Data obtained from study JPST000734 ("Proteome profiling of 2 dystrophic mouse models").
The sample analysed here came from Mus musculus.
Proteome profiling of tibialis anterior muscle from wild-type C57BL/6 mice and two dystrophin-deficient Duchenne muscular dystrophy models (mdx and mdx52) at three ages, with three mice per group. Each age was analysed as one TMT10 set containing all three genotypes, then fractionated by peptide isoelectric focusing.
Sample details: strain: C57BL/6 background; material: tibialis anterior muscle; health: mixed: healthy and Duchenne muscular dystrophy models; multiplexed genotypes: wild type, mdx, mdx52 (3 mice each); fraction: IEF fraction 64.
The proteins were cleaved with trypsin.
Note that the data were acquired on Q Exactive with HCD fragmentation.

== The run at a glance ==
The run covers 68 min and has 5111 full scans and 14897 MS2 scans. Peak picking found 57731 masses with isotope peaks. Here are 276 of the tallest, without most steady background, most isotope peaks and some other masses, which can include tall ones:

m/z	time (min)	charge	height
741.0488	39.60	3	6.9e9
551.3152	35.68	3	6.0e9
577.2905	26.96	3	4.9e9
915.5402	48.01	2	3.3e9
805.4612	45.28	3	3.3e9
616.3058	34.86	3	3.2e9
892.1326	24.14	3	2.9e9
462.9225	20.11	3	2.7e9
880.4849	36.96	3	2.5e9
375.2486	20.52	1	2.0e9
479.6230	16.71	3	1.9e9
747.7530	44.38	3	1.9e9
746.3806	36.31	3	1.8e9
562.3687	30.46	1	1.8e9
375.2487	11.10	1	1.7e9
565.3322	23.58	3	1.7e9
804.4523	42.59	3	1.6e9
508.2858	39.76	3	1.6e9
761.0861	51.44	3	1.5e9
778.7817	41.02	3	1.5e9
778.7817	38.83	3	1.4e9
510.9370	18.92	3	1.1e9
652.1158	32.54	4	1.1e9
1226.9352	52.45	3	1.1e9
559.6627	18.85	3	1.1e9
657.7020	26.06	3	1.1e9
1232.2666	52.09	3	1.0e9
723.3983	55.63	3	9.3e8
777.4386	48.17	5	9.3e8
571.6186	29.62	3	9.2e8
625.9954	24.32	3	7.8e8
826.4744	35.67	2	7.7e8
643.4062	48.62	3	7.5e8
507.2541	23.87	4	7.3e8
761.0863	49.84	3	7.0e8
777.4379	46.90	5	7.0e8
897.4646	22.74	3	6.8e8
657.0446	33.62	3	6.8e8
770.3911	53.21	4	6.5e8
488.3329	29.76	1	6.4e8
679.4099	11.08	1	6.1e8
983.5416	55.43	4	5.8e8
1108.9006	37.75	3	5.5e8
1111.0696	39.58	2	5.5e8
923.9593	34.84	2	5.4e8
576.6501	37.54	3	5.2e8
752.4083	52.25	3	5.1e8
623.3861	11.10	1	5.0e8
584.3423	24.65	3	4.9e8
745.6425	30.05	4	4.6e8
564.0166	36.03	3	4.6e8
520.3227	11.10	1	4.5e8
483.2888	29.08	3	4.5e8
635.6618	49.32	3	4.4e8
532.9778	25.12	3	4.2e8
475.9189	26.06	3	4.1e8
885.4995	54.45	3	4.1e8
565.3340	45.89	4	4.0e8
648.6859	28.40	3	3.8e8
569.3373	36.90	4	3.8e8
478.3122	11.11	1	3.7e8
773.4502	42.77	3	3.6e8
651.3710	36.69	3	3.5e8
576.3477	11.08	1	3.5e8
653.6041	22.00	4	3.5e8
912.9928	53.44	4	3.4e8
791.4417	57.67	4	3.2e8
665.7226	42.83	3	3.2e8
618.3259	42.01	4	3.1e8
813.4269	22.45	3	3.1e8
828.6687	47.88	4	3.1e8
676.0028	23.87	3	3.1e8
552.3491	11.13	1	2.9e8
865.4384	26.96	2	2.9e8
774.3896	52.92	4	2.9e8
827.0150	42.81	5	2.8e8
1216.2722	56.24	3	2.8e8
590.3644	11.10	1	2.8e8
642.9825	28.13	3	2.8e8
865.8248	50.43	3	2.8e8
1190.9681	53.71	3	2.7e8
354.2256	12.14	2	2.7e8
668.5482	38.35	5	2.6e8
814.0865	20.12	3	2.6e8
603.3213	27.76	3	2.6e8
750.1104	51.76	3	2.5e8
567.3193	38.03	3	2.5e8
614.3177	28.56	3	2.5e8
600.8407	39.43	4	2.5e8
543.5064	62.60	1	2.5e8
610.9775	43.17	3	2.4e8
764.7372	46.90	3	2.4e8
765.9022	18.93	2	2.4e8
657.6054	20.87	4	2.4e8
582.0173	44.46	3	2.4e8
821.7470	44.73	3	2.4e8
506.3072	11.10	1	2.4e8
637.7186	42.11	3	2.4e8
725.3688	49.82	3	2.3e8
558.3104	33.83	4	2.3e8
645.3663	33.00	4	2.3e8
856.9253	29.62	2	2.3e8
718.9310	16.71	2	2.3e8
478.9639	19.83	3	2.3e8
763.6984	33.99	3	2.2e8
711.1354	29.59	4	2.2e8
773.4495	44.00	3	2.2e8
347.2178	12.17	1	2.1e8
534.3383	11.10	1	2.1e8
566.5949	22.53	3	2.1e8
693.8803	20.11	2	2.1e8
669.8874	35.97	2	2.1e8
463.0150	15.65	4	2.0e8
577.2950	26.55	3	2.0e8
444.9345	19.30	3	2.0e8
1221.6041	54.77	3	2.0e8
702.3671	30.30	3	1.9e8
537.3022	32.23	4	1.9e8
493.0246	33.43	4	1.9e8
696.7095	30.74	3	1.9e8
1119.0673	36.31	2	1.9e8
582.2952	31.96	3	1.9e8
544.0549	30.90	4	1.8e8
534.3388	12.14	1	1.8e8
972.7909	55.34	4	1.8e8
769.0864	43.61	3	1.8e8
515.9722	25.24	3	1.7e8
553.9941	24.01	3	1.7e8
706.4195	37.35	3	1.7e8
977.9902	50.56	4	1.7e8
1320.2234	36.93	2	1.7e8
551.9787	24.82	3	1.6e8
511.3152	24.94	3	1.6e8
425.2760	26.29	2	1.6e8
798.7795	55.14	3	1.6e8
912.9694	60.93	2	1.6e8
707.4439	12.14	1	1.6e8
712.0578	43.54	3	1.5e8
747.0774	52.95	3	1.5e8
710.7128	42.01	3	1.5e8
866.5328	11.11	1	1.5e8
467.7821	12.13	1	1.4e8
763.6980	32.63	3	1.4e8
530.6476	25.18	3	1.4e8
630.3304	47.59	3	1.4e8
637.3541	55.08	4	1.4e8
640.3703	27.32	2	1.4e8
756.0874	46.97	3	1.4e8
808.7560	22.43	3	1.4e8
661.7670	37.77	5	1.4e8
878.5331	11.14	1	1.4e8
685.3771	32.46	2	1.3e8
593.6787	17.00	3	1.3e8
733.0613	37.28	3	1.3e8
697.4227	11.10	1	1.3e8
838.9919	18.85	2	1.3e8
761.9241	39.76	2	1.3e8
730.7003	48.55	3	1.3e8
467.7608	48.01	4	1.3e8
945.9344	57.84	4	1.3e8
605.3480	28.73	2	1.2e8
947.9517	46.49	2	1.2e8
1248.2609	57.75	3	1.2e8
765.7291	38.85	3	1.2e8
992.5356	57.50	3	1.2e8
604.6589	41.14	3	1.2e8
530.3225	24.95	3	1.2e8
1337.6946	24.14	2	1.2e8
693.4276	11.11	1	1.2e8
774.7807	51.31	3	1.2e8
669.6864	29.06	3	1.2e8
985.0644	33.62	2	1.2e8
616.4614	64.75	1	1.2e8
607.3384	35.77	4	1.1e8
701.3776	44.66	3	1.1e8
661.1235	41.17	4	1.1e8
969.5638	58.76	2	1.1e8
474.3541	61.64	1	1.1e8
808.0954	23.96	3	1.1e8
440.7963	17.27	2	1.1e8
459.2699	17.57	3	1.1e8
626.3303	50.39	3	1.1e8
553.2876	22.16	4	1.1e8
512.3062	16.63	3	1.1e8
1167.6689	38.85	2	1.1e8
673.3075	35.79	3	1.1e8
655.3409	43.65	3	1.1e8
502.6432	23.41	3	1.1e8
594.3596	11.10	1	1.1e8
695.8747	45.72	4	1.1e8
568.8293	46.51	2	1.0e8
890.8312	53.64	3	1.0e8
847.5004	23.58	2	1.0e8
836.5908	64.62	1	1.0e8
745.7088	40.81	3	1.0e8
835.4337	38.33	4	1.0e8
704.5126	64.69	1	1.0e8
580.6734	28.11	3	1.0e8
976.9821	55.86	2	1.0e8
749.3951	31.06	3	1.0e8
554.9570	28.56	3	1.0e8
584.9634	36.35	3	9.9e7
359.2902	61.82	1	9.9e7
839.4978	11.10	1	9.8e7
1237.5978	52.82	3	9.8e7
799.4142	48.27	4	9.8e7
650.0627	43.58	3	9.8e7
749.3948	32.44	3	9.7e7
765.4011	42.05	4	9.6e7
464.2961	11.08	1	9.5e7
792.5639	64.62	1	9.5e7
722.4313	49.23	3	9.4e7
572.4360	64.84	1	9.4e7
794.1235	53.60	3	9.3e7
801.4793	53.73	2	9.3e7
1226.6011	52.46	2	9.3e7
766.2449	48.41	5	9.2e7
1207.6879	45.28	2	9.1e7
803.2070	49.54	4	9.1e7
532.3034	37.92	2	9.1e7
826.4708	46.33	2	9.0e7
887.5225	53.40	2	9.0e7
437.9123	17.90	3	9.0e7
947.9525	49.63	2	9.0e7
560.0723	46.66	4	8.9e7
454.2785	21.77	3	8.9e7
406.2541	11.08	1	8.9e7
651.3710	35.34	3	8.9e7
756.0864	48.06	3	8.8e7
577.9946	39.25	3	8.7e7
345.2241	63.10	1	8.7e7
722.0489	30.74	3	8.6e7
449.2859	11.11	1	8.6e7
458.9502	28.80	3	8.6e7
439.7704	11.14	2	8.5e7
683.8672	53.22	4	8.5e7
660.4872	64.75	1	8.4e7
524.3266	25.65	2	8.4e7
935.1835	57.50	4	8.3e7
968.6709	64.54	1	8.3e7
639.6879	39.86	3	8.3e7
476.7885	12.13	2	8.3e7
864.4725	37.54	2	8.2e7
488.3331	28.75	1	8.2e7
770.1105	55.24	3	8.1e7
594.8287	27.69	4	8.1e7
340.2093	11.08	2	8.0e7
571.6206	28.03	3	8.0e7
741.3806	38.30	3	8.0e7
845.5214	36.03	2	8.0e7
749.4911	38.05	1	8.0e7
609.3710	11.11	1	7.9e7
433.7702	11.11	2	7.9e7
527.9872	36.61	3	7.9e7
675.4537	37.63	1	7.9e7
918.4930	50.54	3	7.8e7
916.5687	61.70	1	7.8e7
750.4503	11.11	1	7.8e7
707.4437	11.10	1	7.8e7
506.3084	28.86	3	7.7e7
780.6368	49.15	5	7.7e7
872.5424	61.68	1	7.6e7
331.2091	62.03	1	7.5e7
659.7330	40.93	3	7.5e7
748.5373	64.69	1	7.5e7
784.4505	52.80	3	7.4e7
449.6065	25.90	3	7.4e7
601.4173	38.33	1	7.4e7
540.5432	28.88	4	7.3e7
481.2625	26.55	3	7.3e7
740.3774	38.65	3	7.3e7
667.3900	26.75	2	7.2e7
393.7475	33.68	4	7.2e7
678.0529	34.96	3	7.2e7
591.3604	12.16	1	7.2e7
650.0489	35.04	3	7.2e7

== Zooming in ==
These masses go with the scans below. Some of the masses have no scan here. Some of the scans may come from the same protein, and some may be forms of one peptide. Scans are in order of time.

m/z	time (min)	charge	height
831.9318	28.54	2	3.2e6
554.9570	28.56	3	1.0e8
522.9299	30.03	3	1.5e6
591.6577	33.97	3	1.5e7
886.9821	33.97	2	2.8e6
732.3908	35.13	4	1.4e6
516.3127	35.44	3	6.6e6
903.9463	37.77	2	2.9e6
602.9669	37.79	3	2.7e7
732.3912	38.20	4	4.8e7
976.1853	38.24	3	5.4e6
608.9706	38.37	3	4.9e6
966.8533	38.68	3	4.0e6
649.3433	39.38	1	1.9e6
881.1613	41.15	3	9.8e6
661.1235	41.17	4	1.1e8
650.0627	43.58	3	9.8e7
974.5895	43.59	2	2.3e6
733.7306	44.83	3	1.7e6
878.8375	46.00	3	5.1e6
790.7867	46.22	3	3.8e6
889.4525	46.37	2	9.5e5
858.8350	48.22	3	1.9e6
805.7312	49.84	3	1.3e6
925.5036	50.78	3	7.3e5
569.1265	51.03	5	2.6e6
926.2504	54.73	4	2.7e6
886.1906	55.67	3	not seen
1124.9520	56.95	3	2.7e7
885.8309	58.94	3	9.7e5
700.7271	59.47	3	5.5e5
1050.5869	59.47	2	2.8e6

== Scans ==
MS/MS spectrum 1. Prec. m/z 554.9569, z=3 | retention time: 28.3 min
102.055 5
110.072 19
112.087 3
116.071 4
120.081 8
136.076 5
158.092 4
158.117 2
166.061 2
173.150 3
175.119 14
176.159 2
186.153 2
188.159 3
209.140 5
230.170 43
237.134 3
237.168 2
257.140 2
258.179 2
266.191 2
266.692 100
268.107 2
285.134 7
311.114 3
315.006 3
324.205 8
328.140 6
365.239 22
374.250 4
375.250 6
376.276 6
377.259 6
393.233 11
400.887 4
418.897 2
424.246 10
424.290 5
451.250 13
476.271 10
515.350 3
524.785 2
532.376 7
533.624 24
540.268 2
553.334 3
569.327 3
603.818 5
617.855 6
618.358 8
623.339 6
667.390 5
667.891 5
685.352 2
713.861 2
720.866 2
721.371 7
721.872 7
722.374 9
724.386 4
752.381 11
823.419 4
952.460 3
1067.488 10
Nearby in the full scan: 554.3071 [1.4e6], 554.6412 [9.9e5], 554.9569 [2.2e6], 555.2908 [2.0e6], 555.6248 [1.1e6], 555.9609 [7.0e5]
Interpreted peaks: 175.119 y1, 532.376 y2, 266.692 y2^2, 324.205 y3^2, 424.246 y5^2, 393.233 b1, 540.268 b2, 158.092 y1-17, 515.350 y2-17, 258.179 y2-17^2, 476.271 b2-64, 623.339 b3-64, 752.381 b4-64, 823.419 b5-64, 952.460 b6-64, 1067.488 b7-64, 365.239 a1, 533.624 precursor-64^3, 102.055 Imm-E, 112.087 Imm-R-17, 120.081 Imm-F, 136.076 Imm-Y, 230.170 tag ion
Peptide matches: {"(+229.16)-YM(+15.99)FEAEDK(+229.16)R": 0.99}

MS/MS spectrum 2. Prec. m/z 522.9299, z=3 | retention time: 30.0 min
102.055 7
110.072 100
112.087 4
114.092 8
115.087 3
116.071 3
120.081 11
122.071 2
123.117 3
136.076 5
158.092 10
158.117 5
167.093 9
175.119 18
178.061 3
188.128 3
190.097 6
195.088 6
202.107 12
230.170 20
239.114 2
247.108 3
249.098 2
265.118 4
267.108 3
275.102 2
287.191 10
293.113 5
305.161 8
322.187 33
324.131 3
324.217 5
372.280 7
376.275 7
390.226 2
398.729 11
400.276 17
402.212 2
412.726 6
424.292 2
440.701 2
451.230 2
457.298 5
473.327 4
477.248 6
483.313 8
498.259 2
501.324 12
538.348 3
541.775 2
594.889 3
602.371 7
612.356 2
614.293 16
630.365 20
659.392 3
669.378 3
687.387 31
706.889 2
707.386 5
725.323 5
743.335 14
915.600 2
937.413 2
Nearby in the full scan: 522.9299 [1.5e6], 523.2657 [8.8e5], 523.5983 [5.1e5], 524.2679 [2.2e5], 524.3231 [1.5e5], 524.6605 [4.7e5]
Interpreted peaks: 175.119 y1, 322.187 y2, 451.230 y3, 614.293 y4, 743.335 y5, 440.701 y6^2, 937.413 y7, 287.191 b1, 400.276 b2, 501.324 b3, 630.365 b4, 687.387 b5, 412.726 b6^2, 477.248 b7^2, 158.092 y1-17, 305.161 y2-17, 725.323 y5-18, 483.313 b3-18, 612.356 b4-18, 669.378 b5-18, 372.280 a2, 473.327 a3, 602.371 a4, 659.392 a5, 167.093 int GH-28, 195.088 int GH, 239.114 int HE-28, 249.098 int HE-18, 265.118 int EY-28, 267.108 int HE, 275.102 int EY-18, 293.113 int EY, 324.131 int EGH, 102.055 Imm-E, 110.072 Imm-H, 112.087 Imm-R-17, 120.081 Imm-F, 136.076 Imm-Y, 230.170 tag ion
Peptide matches: {"(+229.16)-GLTEGHEYEFR": 0.99}

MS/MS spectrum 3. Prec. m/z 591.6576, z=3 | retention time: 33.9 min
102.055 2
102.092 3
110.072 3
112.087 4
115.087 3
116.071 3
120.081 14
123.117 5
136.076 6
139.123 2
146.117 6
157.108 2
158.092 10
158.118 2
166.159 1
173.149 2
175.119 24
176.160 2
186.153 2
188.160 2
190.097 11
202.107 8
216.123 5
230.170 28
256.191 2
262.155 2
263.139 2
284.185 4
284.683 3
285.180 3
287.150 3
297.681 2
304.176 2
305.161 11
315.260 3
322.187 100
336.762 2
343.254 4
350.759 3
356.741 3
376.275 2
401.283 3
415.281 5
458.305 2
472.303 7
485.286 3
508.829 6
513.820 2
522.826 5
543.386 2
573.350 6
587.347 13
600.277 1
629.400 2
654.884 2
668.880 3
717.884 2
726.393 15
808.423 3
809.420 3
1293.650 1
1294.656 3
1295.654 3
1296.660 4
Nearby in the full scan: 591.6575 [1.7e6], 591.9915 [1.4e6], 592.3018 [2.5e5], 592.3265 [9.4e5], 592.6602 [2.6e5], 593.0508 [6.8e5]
Interpreted peaks: 175.119 y1, 322.187 y2, 600.277 y4, 343.254 b1, 350.759 b2^2, 415.281 b3^2, 472.303 b4^2, 522.826 b5^2, 587.347 b6^2, 668.880 b7^2, 726.393 b8^2, 157.108 y1-18, 158.092 y1-17, 304.176 y2-18, 305.161 y2-17, 513.820 b5-18^2, 717.884 b8-17^2, 315.260 a1, 102.055 Imm-E, 112.087 Imm-R-17, 120.081 Imm-F, 136.076 Imm-Y, 230.170 tag ion
Peptide matches: {"(+229.16)-LK(+229.16)ENTEYN(+0.98)FR": 0.99}

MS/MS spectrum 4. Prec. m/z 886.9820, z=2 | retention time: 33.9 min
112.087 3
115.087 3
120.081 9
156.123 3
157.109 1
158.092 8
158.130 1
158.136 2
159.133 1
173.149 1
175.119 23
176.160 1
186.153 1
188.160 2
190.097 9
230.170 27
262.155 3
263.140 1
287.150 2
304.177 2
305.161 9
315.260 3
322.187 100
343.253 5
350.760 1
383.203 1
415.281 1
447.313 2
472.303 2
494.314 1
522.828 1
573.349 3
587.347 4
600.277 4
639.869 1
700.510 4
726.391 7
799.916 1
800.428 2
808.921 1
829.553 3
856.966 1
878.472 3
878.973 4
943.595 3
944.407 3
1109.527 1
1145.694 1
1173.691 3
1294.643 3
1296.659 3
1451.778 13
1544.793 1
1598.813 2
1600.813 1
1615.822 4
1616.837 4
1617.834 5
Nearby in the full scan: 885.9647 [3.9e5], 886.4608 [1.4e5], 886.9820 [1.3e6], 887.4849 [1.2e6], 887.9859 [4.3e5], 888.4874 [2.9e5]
Same neutral mass as scan 3, at another charge and at about the same time. Shared peaks include scan 3's b1, b5^2, b6^2, b8^2, y1, y2 and y4.
Interpreted peaks: 175.119 y1, 322.187 y2, 600.277 y4, 944.407 y7, 343.253 b1, 700.510 b2, 829.553 b3, 943.595 b4, 522.828 b5^2, 1173.691 b6, 587.347 b6^2, 1451.778 b8, 726.391 b8^2, 157.109 y1-18, 158.092 y1-17, 304.177 y2-18, 305.161 y2-17, 315.260 a1, 1145.694 a6, 878.472 precursor-17^2, 112.087 Imm-R-17, 120.081 Imm-F, 230.170 tag ion, 878.973 precursor-17^2 isotope
Peptide matches: {"(+229.16)-LK(+229.16)ENTEYN(+0.98)FR": 0.99}

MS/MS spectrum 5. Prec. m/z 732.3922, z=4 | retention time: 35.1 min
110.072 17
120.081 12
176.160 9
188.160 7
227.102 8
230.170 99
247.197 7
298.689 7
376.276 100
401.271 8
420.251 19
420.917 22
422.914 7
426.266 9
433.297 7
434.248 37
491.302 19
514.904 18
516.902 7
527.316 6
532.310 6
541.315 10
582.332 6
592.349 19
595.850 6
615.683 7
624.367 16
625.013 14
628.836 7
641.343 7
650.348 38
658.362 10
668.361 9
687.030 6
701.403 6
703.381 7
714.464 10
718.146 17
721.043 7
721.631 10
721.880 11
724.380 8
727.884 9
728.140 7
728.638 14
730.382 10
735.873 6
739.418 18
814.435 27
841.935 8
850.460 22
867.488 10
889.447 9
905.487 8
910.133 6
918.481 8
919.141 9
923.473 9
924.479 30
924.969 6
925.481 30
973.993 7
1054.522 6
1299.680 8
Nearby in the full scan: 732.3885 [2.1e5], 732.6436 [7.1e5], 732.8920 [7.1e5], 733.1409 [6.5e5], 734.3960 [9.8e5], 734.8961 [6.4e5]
Interpreted peaks: 376.276 y1, 491.302 y2, 592.349 y3, 739.418 y4, 925.481 y6, 1054.522 y7, 814.435 y10^2, 923.473 y11^2, 973.993 y12^2, 867.488 b6, 434.248 b6^2, 541.315 b8^2, 1299.680 b9, 650.348 b9^2, 625.013 b12^3, 687.030 b14^3, 426.266 b2-17, 624.367 b4-17, 850.460 b6-17, 532.310 b8-18^2, 641.343 b9-18^2, 727.884 precursor-18^4, 728.140 precursor-17^4, 227.102 int PE, 703.381 int SK(+229.16)EE, 120.081 Imm-F, 230.170 tag ion
Peptide matches: {"(+229.16)-GRPTPEITW(+31.99)SK(+229.16)EEGEFTDK(+229.16)": 0.90}

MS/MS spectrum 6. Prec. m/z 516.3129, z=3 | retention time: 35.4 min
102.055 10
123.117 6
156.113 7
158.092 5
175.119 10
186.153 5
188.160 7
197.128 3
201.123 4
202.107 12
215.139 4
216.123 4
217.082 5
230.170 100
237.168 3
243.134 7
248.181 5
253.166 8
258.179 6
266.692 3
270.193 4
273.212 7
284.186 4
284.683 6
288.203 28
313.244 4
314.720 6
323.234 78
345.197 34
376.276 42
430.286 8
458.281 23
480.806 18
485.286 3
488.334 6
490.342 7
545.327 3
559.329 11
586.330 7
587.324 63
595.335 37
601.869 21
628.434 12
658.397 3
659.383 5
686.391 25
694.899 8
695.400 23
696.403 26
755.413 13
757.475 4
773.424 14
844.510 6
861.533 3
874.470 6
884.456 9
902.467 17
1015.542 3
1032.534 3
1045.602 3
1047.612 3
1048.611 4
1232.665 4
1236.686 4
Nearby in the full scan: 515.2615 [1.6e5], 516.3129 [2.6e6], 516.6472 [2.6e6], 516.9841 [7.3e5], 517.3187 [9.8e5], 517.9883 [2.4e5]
Interpreted peaks: 376.276 y1, 266.692 y2^2, 323.234 y3^2, 861.533 y5, 480.806 y6^2, 545.327 y7^2, 601.869 y8^2, 345.197 b1, 458.281 b2, 587.324 b3, 686.391 b4, 773.424 b5, 902.467 b6, 1015.542 b7, 586.330 b8^2, 258.179 y2-17^2, 628.434 y3-17, 314.720 y3-17^2, 757.475 y4-17, 844.510 y5-17, 755.413 b5-18, 884.456 b6-18, 430.286 a2, 559.329 a3, 658.397 a4, 874.470 a6, 215.139 int LE-28, 217.082 int SE, 243.134 int LE, 270.193 int IR, 102.055 Imm-E, 230.170 tag ion
Peptide matches: {"(+229.16)-DLEVSEIRK(+229.16)": 0.99}

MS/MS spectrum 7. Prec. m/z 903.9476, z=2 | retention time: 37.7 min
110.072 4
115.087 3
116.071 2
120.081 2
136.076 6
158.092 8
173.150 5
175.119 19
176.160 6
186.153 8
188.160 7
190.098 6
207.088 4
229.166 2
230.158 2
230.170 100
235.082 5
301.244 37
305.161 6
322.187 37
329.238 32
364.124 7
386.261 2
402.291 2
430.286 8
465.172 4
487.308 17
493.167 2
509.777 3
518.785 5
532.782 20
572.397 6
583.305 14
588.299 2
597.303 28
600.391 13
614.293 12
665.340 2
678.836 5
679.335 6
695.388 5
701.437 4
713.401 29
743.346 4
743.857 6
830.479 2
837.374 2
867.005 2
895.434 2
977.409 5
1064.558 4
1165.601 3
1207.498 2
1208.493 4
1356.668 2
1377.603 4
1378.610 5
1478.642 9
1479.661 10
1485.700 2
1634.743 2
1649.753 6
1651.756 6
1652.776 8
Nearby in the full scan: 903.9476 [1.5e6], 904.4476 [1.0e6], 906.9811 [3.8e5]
Interpreted peaks: 175.119 y1, 322.187 y2, 614.293 y4, 977.409 y7, 1207.498 y9, 1377.603 y11, 1478.642 y12, 329.238 b1, 430.286 b2, 487.308 b3, 600.391 b4, 701.437 b5, 830.479 b6, 1064.558 b8, 532.782 b8^2, 597.303 b9^2, 1356.668 b10, 678.836 b10^2, 1485.700 b11, 158.092 y1-17, 305.161 y2-17, 588.299 b9-18^2, 301.244 a1, 402.291 a2, 572.397 a4, 895.434 precursor-17^2, 207.088 int D(-18.01)H-28, 235.082 int D(-18.01)H, 364.124 int ED(-18.01)H, 465.172 int TED(-18.01)H, 493.167 int ED(-18.01)HE, 110.072 Imm-H, 120.081 Imm-F, 136.076 Imm-Y, 230.170 tag ion, 679.335 b10^2 isotope, 1378.610 y11 isotope
Peptide matches: {"(+229.16)-VTGLTED(-18.01)HEYEFR": 0.85}

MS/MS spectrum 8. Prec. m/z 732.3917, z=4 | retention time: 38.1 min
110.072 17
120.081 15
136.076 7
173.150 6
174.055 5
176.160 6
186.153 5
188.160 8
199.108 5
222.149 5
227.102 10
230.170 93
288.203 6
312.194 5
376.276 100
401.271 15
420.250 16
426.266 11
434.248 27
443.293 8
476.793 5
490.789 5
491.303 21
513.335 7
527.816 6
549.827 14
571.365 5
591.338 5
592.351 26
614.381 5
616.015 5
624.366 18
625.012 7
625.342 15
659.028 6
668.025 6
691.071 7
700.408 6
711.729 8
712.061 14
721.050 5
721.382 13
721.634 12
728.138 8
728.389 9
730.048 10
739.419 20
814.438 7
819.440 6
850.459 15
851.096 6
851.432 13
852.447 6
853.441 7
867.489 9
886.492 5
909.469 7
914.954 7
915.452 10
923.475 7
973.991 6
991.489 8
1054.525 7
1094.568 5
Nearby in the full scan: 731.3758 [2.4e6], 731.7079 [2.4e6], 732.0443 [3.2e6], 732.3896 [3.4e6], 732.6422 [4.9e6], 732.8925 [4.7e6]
Same precursor as scan 5, but 3 min later. Recurring here: that scan's y1, y2, y3, y4, y7, y10^2, y11^2 and y12^2.
Interpreted peaks: 376.276 y1, 491.303 y2, 592.351 y3, 739.419 y4, 1054.525 y7, 814.438 y10^2, 923.475 y11^2, 973.991 y12^2, 443.293 b2, 222.149 b2^2, 867.489 b6, 434.248 b6^2, 490.789 b7^2, 625.012 b12^3, 668.025 b13^3, 1094.568 b15^2, 730.048 b15^3, 851.096 b18^3, 851.432 y5-17, 914.954 y11-17^2, 426.266 b2-17, 624.366 b4-17, 312.194 b4-18^2, 850.459 b6-17, 728.138 precursor-17^4, 199.108 int PT, 227.102 int PE, 120.081 Imm-F, 230.170 tag ion, 625.342 b12^3 isotope, 728.389 precursor-17^4 isotope, 915.452 y11-17^2 isotope
Peptide matches: {"(+229.16)-GRPTPEITW(+31.99)SK(+229.16)EEGEFTDK(+229.16)": 0.85}

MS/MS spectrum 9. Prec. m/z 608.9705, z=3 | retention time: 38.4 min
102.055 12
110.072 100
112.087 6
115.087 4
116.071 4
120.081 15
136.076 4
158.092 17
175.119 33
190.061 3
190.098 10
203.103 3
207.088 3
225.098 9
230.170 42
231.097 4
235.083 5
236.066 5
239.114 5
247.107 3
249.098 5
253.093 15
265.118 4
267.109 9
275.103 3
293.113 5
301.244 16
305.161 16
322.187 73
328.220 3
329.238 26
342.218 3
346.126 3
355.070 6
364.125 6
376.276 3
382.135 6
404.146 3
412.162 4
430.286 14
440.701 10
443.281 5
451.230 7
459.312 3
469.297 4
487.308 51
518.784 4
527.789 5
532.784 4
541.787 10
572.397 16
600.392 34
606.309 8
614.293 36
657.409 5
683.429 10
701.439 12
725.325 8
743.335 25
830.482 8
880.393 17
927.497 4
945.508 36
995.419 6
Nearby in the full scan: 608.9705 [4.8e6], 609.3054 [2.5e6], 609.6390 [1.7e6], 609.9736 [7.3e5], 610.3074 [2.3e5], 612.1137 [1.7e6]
Against scan 7, this peptide measures about 18.01 Da heavier. Recurring here: scan 7's b2, b3, b4, b5, b6, y1, y2 and y4. Shifted by that mass, divided by the ion's charge: that scan's b8^2 to 541.787, b9^2 to 606.309, y7 to 995.419.
Interpreted peaks: 175.119 y1, 322.187 y2, 451.230 y3, 614.293 y4, 743.335 y5, 880.393 y6, 440.701 y6^2, 995.419 y7, 329.238 b1, 430.286 b2, 487.308 b3, 600.392 b4, 701.439 b5, 830.482 b6, 945.508 b7, 541.787 b8^2, 606.309 b9^2, 158.092 y1-17, 305.161 y2-17, 725.325 y5-18, 469.297 b3-18, 683.429 b5-18, 927.497 b7-18, 532.784 b8-18^2, 301.244 a1, 459.312 a3, 572.397 a4, 203.103 int TE-28, 225.098 int DH-28, 231.097 int TE, 239.114 int HE-28, 249.098 int HE-18, 253.093 int DH, 265.118 int EY-28, 267.109 int HE, 275.103 int EY-18, 293.113 int EY, 346.126 int TED, 364.125 int EDH-18, 382.135 int EDH, 102.055 Imm-E, 110.072 Imm-H, 112.087 Imm-R-17, 120.081 Imm-F, 136.076 Imm-Y, 230.170 tag ion
Peptide matches: {"(+229.16)-VTGLTEDHEYEFR": 0.99}

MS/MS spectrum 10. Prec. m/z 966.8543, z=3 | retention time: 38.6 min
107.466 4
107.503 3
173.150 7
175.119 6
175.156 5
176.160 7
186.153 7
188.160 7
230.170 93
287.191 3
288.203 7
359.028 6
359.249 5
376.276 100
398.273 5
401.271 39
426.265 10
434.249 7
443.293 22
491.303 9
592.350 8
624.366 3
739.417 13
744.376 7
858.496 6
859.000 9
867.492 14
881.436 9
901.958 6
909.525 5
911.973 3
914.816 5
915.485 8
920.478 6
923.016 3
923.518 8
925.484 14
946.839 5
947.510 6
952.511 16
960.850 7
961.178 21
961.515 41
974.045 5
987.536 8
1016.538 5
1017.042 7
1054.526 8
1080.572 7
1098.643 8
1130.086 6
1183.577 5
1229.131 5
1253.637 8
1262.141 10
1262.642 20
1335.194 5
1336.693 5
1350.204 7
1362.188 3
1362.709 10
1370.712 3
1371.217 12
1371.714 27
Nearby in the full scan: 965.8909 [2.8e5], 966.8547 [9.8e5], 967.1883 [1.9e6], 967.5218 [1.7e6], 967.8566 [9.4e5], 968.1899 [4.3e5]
Against scan 8, the neutral mass is about 28.00 Da lighter. Recurring here: that scan's b2, b6, b6^2, y1, y2, y3, y4 and y7. Moved by the same mass, divided by the ion's charge: scan 8's b15^2 to 1080.572.
Interpreted peaks: 376.276 y1, 491.303 y2, 592.350 y3, 739.417 y4, 925.484 y6, 1054.526 y7, 1183.577 y8, 1016.538 y13^2, 287.191 b1, 443.293 b2, 867.492 b6, 434.249 b6^2, 858.496 b11^2, 923.016 b12^2, 987.536 b13^2, 1080.572 b15^2, 1262.141 b18^2, 359.249 y1-17, 426.265 b2-17, 624.366 b4-17, 1253.637 b18-17^2, 960.850 precursor-18^3, 961.178 precursor-17^3, 230.170 tag ion, 859.000 b11^2 isotope, 961.515 precursor-17^3 isotope, 1017.042 y13^2 isotope, 1262.642 b18^2 isotope
Peptide matches: {"(+229.16)-GRPTPEITW(+3.99)SK(+229.16)EEGEFTDK(+229.16)": 0.85}

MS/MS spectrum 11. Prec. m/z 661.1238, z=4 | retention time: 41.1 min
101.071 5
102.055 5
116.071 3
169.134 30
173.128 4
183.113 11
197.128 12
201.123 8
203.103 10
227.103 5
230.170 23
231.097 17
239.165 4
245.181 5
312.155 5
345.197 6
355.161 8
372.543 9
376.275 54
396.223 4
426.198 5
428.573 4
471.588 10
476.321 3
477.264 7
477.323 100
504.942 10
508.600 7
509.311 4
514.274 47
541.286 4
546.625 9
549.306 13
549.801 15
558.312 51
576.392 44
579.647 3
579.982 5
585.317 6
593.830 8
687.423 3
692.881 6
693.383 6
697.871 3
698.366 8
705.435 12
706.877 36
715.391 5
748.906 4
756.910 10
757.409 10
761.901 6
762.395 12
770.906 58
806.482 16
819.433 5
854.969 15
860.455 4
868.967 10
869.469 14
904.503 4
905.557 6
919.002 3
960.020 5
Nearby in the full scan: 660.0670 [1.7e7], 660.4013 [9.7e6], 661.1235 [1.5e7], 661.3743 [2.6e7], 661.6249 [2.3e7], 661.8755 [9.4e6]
Interpreted peaks: 376.275 y1, 477.323 y2, 239.165 y2^2, 576.392 y3, 705.435 y4, 806.482 y5, 905.557 y6, 345.197 b1, 558.312 b7^2, 372.543 b7^3, 593.830 b8^2, 396.223 b8^3, 428.573 b9^3, 706.877 b10^2, 471.588 b10^3, 770.906 b11^2, 514.274 b11^3, 819.433 b12^2, 546.625 b12^3, 868.967 b13^2, 579.647 b13^3, 687.423 y4-18, 549.306 b7-18^2, 549.801 b7-17^2, 585.317 b8-17^2, 697.871 b10-18^2, 698.366 b10-17^2, 761.901 b11-18^2, 762.395 b11-17^2, 860.455 b13-17^2, 960.020 b15-18^2, 169.134 int VP-28, 173.128 int VT-28, 183.113 int VT-18, 197.128 int VP, 201.123 int VT, 203.103 int TE-28, 227.103 int PE, 231.097 int TE, 312.155 int VPD, 355.161 int PEQ, 426.198 int APEQ, 101.071 Imm-Q, 102.055 Imm-E, 230.170 tag ion, 579.982 b13^3 isotope, 869.469 b13^2 isotope
Peptide matches: {"(+229.16)-DRFRVPDAPEQPVVTEVTK(+229.16)": 0.99}

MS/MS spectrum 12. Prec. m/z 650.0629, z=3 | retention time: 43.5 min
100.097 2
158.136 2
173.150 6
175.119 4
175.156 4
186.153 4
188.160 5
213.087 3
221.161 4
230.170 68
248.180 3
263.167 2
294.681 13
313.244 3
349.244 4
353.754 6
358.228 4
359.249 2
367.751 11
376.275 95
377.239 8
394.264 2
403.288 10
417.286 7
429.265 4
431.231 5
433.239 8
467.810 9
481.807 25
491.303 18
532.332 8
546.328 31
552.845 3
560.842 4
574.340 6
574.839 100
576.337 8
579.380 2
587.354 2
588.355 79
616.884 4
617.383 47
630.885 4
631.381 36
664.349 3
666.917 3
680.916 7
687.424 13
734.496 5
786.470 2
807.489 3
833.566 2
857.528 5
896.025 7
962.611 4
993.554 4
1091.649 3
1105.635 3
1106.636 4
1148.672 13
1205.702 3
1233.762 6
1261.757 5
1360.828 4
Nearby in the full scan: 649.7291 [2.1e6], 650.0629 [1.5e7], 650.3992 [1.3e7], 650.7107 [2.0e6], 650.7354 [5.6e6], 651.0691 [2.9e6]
Interpreted peaks: 376.275 y1, 491.303 y2, 588.355 y3, 294.681 y3^2, 687.424 y4, 857.528 y6, 429.265 y6^2, 786.470 y10^2, 377.239 b1, 734.496 b2, 367.751 b2^2, 833.566 b3, 417.286 b3^2, 962.611 b4, 481.807 b4^2, 1091.649 b5, 546.328 b5^2, 1148.672 b6, 574.839 b6^2, 1261.757 b7, 631.381 b7^2, 1360.828 b8, 680.916 b8^2, 359.249 y1-17, 349.244 a1, 1233.762 a7, 213.087 int PD, 230.170 tag ion
Peptide matches: {"(+229.16)-FK(+229.16)VEEGIVPDK(+229.16)": 0.99}

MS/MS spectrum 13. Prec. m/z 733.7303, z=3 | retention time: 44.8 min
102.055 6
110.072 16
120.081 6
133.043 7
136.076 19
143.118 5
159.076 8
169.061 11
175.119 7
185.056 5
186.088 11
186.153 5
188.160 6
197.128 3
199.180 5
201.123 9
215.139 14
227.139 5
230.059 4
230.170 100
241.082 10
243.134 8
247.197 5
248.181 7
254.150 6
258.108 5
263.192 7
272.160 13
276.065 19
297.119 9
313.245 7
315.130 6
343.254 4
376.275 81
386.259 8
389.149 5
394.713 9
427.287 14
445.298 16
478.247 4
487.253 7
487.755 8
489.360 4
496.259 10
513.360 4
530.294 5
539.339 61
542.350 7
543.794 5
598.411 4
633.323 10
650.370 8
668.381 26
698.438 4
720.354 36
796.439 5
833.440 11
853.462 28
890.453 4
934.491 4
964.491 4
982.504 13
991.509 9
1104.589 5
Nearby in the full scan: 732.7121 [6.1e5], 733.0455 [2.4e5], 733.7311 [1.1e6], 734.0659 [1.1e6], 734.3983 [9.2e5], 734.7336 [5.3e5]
Interpreted peaks: 376.275 y1, 539.339 y2, 668.381 y3, 796.439 y4, 853.462 y5, 982.504 y6, 445.298 b2, 720.354 b4, 833.440 b5, 934.491 b6, 991.509 b7, 496.259 b7^2, 1104.589 b8, 650.370 y3-18, 964.491 y6-18, 427.287 b2-18, 487.253 b7-18^2, 543.794 b8-18^2, 159.076 int TG, 186.088 int GQ, 197.128 int IT-18, 215.139 int IT, 243.134 int IE, 254.150 int ITG-18, 258.108 int QE, 272.160 int ITG, 276.065 int C(+57.02)D, 297.119 int EGQ-18, 315.130 int EGQ, 389.149 int C(+57.02)DI, 633.323 int K(+229.16)C(+57.02)D, 102.055 Imm-E, 133.043 Imm-C(cam), 136.076 Imm-Y, 230.170 tag ion, 487.755 b7-18^2 isotope
Peptide matches: {"SK(+229.16)C(+57.02)DITGLIEGQEYK(+229.16)": 0.99}

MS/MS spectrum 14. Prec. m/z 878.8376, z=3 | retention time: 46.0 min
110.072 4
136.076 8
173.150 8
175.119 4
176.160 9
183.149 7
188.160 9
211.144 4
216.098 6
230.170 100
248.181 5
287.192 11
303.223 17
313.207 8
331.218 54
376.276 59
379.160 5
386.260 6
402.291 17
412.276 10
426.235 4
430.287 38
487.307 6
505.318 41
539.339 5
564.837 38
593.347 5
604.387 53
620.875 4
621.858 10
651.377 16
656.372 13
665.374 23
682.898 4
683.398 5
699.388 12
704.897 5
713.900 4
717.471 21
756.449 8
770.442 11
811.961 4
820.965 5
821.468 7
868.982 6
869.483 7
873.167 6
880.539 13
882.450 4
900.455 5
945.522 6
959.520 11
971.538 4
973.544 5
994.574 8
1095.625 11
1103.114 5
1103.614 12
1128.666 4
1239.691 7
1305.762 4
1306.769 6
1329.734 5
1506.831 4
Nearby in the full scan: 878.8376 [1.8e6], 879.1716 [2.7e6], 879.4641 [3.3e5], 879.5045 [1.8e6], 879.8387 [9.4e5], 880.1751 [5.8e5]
Interpreted peaks: 376.276 y1, 505.318 y2, 604.387 y3, 717.471 y4, 880.539 y5, 994.574 y6, 1095.625 y7, 1305.762 y9, 1506.831 y12, 1103.114 y16^2, 331.218 b1, 430.287 b2, 1128.666 b6, 564.837 b6^2, 593.347 b7^2, 621.858 b8^2, 1329.734 b9, 665.374 b9^2, 713.900 b10^2, 770.442 b11^2, 820.965 b12^2, 959.520 b14^2, 487.307 y2-18, 412.276 b2-18, 704.897 b10-18^2, 811.961 b12-18^2, 868.982 b13-18^2, 303.223 a1, 402.291 a2, 873.167 precursor-17^3, 183.149 int PI-28, 211.144 int PI, 216.098 int TN, 379.160 int TNY, 426.235 int PITN, 699.388 int PEK(+229.16)D, 136.076 Imm-Y, 230.170 tag ion, 821.468 b12^2 isotope, 869.483 b13-18^2 isotope, 1103.614 y16^2 isotope, 1306.769 y9 isotope
Peptide matches: {"(+229.16)-TVPEK(+229.16)DGGSPITNYIVEK(+229.16)": 0.99}

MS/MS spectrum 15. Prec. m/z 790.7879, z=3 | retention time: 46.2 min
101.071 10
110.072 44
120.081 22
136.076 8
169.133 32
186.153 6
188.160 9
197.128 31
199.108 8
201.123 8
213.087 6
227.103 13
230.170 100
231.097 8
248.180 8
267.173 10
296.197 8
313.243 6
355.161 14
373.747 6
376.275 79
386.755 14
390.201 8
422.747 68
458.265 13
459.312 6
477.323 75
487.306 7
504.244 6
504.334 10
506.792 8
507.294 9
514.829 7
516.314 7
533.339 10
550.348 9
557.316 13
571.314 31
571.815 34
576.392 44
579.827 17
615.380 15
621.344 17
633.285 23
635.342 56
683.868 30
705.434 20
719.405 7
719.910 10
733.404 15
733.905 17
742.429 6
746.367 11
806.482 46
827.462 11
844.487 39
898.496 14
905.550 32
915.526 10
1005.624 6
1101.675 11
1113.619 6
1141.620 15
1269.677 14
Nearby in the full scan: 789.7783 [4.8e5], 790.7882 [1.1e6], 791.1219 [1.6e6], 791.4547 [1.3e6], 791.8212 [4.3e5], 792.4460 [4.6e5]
Against scan 11, this peptide measures about 271.12 Da lighter. Recurring here: scan 11's y1, y2, y3, y4, y5 and y6. Shifted by that mass, divided by the ion's charge: that scan's b7^2 to 422.747 (b5^2 here), b8^2 to 458.265 (b6^2 here), b10^2 to 571.314 (b8^2 here), b11^2 to 635.342 (b9^2 here), b12^2 to 683.868 (b10^2 here).
Interpreted peaks: 376.275 y1, 477.323 y2, 576.392 y3, 705.434 y4, 806.482 y5, 905.550 y6, 1101.675 y8, 533.339 b2, 267.173 b2^2, 844.487 b5, 422.747 b5^2, 915.526 b6, 458.265 b6^2, 506.792 b7^2, 1141.620 b8, 571.314 b8^2, 1269.677 b9, 635.342 b9^2, 683.868 b10^2, 733.404 b11^2, 459.312 y2-18, 719.405 y11-18^2, 719.910 y11-17^2, 516.314 b2-17, 827.462 b5-17, 898.496 b6-17, 1113.619 a8, 169.133 int VP-28, 197.128 int VP, 199.108 int PE-28, 201.123 int VT, 213.087 int PD, 227.103 int PE, 231.097 int TE, 296.197 int PVV, 355.161 int PEQ, 101.071 Imm-Q, 120.081 Imm-F, 230.170 tag ion, 507.294 b7^2 isotope, 571.815 b8^2 isotope, 733.905 b11^2 isotope
Peptide matches: {"(+229.16)-FRVPDAPEQPVVTEVTK(+229.16)": 0.99}

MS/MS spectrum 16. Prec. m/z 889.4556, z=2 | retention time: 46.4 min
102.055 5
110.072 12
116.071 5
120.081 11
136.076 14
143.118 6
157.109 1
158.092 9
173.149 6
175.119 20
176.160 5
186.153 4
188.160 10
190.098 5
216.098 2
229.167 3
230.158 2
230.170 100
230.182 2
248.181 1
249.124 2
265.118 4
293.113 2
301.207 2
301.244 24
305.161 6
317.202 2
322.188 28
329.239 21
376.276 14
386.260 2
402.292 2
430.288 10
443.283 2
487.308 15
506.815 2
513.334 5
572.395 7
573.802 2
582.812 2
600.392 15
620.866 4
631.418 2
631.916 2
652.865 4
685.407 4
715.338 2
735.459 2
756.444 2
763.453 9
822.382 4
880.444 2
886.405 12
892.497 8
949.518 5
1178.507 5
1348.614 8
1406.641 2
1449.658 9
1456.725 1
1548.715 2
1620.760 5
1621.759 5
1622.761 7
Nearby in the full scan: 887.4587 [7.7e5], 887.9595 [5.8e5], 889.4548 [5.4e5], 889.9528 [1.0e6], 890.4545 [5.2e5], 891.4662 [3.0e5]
Interpreted peaks: 175.119 y1, 322.188 y2, 715.338 y5, 886.405 y7, 1178.507 y9, 1348.614 y11, 1449.658 y12, 329.239 b1, 430.288 b2, 487.308 b3, 600.392 b4, 763.453 b5, 892.497 b6, 949.518 b7, 1456.725 b11, 157.109 y1-18, 158.092 y1-17, 305.161 y2-17, 301.244 a1, 402.292 a2, 572.395 a4, 735.459 a5, 880.444 precursor-18^2, 216.098 int NT, 265.118 int TY, 293.113 int YE, 102.055 Imm-E, 120.081 Imm-F, 136.076 Imm-Y, 230.170 tag ion
Peptide matches: {"(+229.16)-VTGLYEGNTYEFR": 0.99}

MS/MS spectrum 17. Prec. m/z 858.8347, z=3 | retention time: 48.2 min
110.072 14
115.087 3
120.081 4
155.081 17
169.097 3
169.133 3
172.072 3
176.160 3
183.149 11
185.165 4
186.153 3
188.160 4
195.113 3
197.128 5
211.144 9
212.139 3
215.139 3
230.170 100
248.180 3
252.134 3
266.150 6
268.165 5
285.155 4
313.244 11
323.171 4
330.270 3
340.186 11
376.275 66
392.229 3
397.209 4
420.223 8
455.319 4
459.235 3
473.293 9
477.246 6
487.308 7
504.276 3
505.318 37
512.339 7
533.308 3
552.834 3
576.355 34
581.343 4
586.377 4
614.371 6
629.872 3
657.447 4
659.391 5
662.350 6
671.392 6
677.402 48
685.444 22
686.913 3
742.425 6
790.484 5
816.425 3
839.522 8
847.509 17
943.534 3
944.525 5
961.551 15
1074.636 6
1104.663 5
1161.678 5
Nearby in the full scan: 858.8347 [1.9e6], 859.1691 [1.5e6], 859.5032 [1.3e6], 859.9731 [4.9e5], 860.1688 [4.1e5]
Interpreted peaks: 376.275 y1, 505.318 y2, 576.355 y3, 677.402 y4, 790.484 y5, 847.509 y6, 961.551 y7, 1074.636 y8, 685.444 b4, 839.522 b6, 1104.663 b9, 552.834 b9^2, 1161.678 b10, 581.343 b10^2, 629.872 b11^2, 487.308 y2-18, 659.391 y4-18, 943.534 y7-18, 944.525 y7-17, 742.425 b13-17^2, 185.165 a2, 657.447 a4, 155.081 int PG, 169.097 int PA, 172.072 int NG, 183.149 int PL-28, 195.113 int PP, 197.128 int LT-18, 211.144 int PL, 215.139 int LT, 252.134 int PGP, 266.150 int PPA, 268.165 int GPL, 285.155 int ING, 323.171 int GPPA, 340.186 int PLE, 397.209 int GPLE, 420.223 int PGPPA, 455.319 int K(+229.16)P, 473.293 int DK(+229.16), 477.246 int PGPPAG, 512.339 int K(+229.16)PG, 533.308 int PPAGPL, 586.377 int LDK(+229.16), 230.170 tag ion
Peptide matches: {"VLDK(+229.16)PGPPAGPLEINGLTAEK(+229.16)": 0.99}

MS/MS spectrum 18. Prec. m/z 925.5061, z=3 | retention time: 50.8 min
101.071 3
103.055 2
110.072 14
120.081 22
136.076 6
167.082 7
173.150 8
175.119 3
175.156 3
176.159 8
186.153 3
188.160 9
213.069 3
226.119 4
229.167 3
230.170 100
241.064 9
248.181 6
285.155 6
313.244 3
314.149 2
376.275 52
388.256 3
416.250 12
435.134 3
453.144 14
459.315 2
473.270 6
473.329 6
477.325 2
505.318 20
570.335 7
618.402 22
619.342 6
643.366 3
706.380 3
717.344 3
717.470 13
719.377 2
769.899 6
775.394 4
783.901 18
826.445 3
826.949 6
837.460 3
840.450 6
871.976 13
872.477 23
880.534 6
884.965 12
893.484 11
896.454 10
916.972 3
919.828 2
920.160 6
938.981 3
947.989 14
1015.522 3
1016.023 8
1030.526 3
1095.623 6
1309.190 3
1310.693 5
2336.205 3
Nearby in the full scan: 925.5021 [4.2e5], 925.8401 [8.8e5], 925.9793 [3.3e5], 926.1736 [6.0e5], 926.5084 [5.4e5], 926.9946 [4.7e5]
Interpreted peaks: 376.275 y1, 505.318 y2, 618.402 y3, 717.470 y4, 880.534 y5, 1095.623 y7, 416.250 b1, 473.270 b2, 719.377 b10^2, 783.901 b11^2, 840.450 b12^2, 947.989 b14^2, 775.394 b11-17^2, 938.981 b14-18^2, 388.256 a1, 919.828 precursor-17^3, 136.076 Imm-Y, 230.170 tag ion, 920.160 precursor-17^3 isotope
Peptide matches: {"(+229.16)-WGPPK(+229.16)DD(-18.01)GGSEITNYVLEK(+229.16)": 0.60, "(+229.16)-WGPPK(+229.16)DDGGS(-18.01)EITNYVLEK(+229.16)": 0.25}
Localization is not certain.

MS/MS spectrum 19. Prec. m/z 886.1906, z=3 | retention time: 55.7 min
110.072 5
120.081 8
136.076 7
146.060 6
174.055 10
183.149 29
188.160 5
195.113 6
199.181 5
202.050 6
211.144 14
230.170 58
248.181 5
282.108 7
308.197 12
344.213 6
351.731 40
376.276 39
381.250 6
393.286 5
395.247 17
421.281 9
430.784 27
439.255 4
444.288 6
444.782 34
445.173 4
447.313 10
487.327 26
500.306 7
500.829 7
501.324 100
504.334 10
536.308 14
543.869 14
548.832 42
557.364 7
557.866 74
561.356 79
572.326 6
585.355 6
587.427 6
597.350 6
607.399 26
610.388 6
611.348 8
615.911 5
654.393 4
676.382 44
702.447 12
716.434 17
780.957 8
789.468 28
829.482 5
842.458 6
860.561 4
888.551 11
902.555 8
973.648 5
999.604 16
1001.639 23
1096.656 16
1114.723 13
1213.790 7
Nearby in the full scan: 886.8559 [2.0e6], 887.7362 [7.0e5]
Interpreted peaks: 376.276 y1, 447.313 y2, 504.334 y3, 561.356 y4, 676.382 y5, 789.468 y6, 902.555 y7, 999.604 y8, 500.306 y8^2, 1096.656 y9, 548.832 y9^2, 587.427 b1, 351.731 b2^2, 395.247 b3^2, 888.551 b4, 444.782 b4^2, 1001.639 b5, 501.324 b5^2, 1114.723 b6, 557.866 b6^2, 1213.790 b7, 607.399 b7^2, 716.434 b8^2, 780.957 b9^2, 829.482 b10^2, 860.561 a4, 973.648 a5, 183.149 int PI-28, 195.113 int PP, 211.144 int PI, 308.197 int PPI, 421.281 int PPII, 439.255 int PIID, 445.173 int W(+31.99)EP, 536.308 int PPIID, 230.170 tag ion
Peptide matches: {"(+229.16)-K(+229.16)DSVLLVW(+31.99)EPPIIDGGAK(+229.16)": 0.90}

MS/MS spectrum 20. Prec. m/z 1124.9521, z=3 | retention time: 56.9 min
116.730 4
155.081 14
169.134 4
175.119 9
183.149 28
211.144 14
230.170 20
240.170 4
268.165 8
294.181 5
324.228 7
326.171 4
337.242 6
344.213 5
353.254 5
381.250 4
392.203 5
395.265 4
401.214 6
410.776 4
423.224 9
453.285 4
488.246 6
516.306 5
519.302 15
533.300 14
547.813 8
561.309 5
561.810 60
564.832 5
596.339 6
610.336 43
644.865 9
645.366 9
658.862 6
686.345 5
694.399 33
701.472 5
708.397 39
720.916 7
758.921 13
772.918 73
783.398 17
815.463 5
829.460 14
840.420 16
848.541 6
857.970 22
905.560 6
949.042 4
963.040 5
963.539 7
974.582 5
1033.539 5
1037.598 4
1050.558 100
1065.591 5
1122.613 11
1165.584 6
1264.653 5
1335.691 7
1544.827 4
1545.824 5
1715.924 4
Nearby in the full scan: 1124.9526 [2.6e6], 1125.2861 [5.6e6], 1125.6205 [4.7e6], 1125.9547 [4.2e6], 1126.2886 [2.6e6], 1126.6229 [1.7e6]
Interpreted peaks: 175.119 y1, 401.214 y3, 488.246 y4, 686.345 y6, 783.398 y7, 392.203 y7^2, 840.420 y8, 1050.558 y10, 1165.584 y11, 1264.653 y12, 1335.691 y13, 1715.924 y17, 344.213 b1, 701.472 b2, 848.541 b3, 905.560 b4, 453.285 b4^2, 1065.591 b5, 533.300 b5^2, 1122.613 b6, 561.810 b6^2, 610.336 b7^2, 658.862 b8^2, 708.397 b9^2, 1544.827 b10, 772.918 b10^2, 829.460 b11^2, 857.970 b12^2, 963.040 b14^2, 1033.539 y10-17, 1037.598 a5, 155.081 int GP, 183.149 int PI-28, 211.144 int PI, 268.165 int IGP, 294.181 int PPV, 324.228 int PIL, 326.171 int PVE, 381.250 int IGPI, 395.265 int PILA, 423.224 int PPVE, 230.170 tag ion, 963.539 b14^2 isotope, 1545.824 b10 isotope
Peptide matches: {"(+229.16)-NK(+229.16)FGC(+57.02)GPPVEIGPILAVDPLGPPTSPER": 0.99}

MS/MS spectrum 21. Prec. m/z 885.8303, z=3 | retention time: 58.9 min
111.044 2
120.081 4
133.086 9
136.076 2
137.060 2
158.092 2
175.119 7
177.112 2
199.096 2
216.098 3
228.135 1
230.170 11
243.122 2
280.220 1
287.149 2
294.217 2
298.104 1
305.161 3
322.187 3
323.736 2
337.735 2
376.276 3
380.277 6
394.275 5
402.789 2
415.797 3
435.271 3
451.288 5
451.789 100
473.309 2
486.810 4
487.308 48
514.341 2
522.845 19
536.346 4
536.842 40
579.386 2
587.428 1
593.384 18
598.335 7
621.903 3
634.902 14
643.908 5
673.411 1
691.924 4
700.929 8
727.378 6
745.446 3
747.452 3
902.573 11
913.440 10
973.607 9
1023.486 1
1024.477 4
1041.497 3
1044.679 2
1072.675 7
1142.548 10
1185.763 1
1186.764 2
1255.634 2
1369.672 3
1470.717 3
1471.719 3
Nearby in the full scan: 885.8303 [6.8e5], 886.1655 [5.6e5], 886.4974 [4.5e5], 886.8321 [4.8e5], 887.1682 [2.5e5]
Interpreted peaks: 175.119 y1, 322.187 y2, 435.271 y3, 598.335 y4, 727.378 y5, 913.440 y7, 1041.497 y8, 1142.548 y9, 1255.634 y10, 1369.672 y11, 1470.717 y12, 587.428 b1, 294.217 b1^2, 337.735 b2^2, 394.275 b3^2, 902.573 b4, 451.789 b4^2, 973.607 b5, 487.308 b5^2, 1072.675 b6, 536.842 b6^2, 1185.763 b7, 593.384 b7^2, 643.908 b8^2, 700.929 b9^2, 158.092 y1-17, 305.161 y2-17, 1023.486 y8-18, 1024.477 y8-17, 634.902 b8-18^2, 691.924 b9-18^2, 1044.679 a6, 216.098 int TN, 228.135 int NL, 120.081 Imm-F, 136.076 Imm-Y, 230.170 tag ion, 1471.719 y12 isotope
Peptide matches: {"(+229.16)-K(+229.16)SLDAVITNLTQGEEYLFR": 0.99}

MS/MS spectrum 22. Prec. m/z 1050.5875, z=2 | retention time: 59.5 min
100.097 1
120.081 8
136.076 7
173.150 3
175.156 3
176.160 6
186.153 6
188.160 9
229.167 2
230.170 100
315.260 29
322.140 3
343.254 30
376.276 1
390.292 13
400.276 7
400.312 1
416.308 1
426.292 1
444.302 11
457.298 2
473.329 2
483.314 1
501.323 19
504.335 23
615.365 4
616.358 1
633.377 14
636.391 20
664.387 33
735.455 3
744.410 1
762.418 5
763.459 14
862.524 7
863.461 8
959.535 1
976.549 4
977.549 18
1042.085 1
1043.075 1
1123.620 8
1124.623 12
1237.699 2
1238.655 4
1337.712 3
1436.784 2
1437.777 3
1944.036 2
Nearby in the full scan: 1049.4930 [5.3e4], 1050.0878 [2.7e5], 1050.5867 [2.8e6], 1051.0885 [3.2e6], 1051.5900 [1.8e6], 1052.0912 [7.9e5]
Interpreted peaks: 376.276 y1, 633.377 y3, 762.418 y4, 863.461 y5, 976.549 y6, 1123.620 y7, 1238.655 y8, 1337.712 y9, 1436.784 y10, 343.254 b1, 444.302 b2, 501.323 b3, 664.387 b4, 763.459 b5, 862.524 b6, 977.549 b7, 1124.623 b8, 1237.699 b9, 615.365 y3-18, 616.358 y3-17, 744.410 y4-18, 426.292 b2-18, 483.314 b3-18, 959.535 b7-18, 315.260 a1, 416.308 a2, 473.329 a3, 636.391 a4, 735.455 a5, 322.140 int TGY, 120.081 Imm-F, 136.076 Imm-Y, 230.170 tag ion, 1437.777 y10 isotope
Peptide matches: {"(+229.16)-ITGYVVDFLTEE(+14.02)NK(+229.16)": 0.25}

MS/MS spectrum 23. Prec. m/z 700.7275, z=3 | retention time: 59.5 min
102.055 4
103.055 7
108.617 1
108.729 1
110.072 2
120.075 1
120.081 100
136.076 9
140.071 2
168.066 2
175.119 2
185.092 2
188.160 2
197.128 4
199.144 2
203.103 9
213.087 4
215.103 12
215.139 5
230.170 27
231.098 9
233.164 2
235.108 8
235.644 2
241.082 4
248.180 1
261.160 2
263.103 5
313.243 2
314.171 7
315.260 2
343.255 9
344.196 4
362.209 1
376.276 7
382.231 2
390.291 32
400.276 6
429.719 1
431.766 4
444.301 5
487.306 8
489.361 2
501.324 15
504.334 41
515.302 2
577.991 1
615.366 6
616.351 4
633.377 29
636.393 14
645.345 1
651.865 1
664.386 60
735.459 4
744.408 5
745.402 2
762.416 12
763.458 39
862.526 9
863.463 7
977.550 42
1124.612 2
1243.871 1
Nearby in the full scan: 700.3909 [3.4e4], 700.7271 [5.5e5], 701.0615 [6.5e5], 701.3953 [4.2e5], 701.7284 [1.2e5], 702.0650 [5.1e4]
Interpreted peaks: none made
Peptide matches: none found

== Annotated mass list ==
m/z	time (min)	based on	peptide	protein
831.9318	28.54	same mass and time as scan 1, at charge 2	(+229.16)-YM(+15.99)FEAEDK(+229.16)R	Ttn
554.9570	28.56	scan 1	(+229.16)-YM(+15.99)FEAEDK(+229.16)R	Ttn
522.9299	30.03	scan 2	(+229.16)-GLTEGHEYEFR	Ttn
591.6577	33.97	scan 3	(+229.16)-LK(+229.16)ENTEYN(+0.98)FR	Ttn
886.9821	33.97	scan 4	(+229.16)-LK(+229.16)ENTEYN(+0.98)FR	Ttn
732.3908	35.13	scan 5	(+229.16)-GRPTPEITW(+31.99)SK(+229.16)EEGEFTDK(+229.16)	Ttn
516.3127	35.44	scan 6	(+229.16)-DLEVSEIRK(+229.16)	Ttn
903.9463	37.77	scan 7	(+229.16)-VTGLTED(-18.01)HEYEFR	Ttn
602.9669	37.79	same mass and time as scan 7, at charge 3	(+229.16)-VTGLTED(-18.01)HEYEFR	Ttn
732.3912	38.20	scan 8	(+229.16)-GRPTPEITW(+31.99)SK(+229.16)EEGEFTDK(+229.16)	Ttn
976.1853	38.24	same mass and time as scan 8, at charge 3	(+229.16)-GRPTPEITW(+31.99)SK(+229.16)EEGEFTDK(+229.16)	Ttn
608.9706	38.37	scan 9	(+229.16)-VTGLTEDHEYEFR	Ttn
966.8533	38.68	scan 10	(+229.16)-GRPTPEITW(+3.99)SK(+229.16)EEGEFTDK(+229.16)	Ttn
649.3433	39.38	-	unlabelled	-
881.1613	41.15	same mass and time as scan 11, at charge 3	(+229.16)-DRFRVPDAPEQPVVTEVTK(+229.16)	Ttn
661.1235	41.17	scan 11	(+229.16)-DRFRVPDAPEQPVVTEVTK(+229.16)	Ttn
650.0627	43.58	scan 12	(+229.16)-FK(+229.16)VEEGIVPDK(+229.16)	Ttn
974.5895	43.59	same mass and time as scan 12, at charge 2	(+229.16)-FK(+229.16)VEEGIVPDK(+229.16)	Ttn
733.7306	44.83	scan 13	SK(+229.16)C(+57.02)DITGLIEGQEYK(+229.16)	Ttn
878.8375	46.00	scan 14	(+229.16)-TVPEK(+229.16)DGGSPITNYIVEK(+229.16)	Ttn
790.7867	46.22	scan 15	(+229.16)-FRVPDAPEQPVVTEVTK(+229.16)	Ttn
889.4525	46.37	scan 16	(+229.16)-VTGLYEGNTYEFR	Ttn
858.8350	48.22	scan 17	VLDK(+229.16)PGPPAGPLEINGLTAEK(+229.16)	Ttn
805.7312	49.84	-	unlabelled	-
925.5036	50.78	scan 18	(+229.16)-WGPPK(+229.16)DD(-18.01)GGSEITNYVLEK(+229.16) (site uncertain)	Ttn
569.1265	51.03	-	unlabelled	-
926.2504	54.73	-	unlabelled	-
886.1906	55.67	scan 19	(+229.16)-K(+229.16)DSVLLVW(+31.99)EPPIIDGGAK(+229.16)	Ttn
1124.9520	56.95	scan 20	(+229.16)-NK(+229.16)FGC(+57.02)GPPVEIGPILAVDPLGPPTSPER	Ttn
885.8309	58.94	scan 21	(+229.16)-K(+229.16)SLDAVITNLTQGEEYLFR	Ttn
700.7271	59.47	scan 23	unlabelled	-
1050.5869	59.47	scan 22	(+229.16)-ITGYVVDFLTEE(+14.02)NK(+229.16) (only a guess)	Ttn, if the peptide is right

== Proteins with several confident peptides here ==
- Scans 1, 2, 3, 4, 5, 6, 7, 8, 9, 10, 11, 12, 13, 14, 15, 16, 17, 18, 19, 20 and 21: 17 peptides of Titin (Ttn, A2ASS6). These scans cover residues 13698-13706, 15894-15911, 16133-16143, 17041-17055, 17062-17089, 18796-18814, 19104-19112, 19553-19565, 21886-21904, 23507-23517, 24973-24991, 25669-25681, 25839-25857, 25918-25935, 26857-26866 and 27668-27688 of its 35213 residues. Scan 22 may belong here too.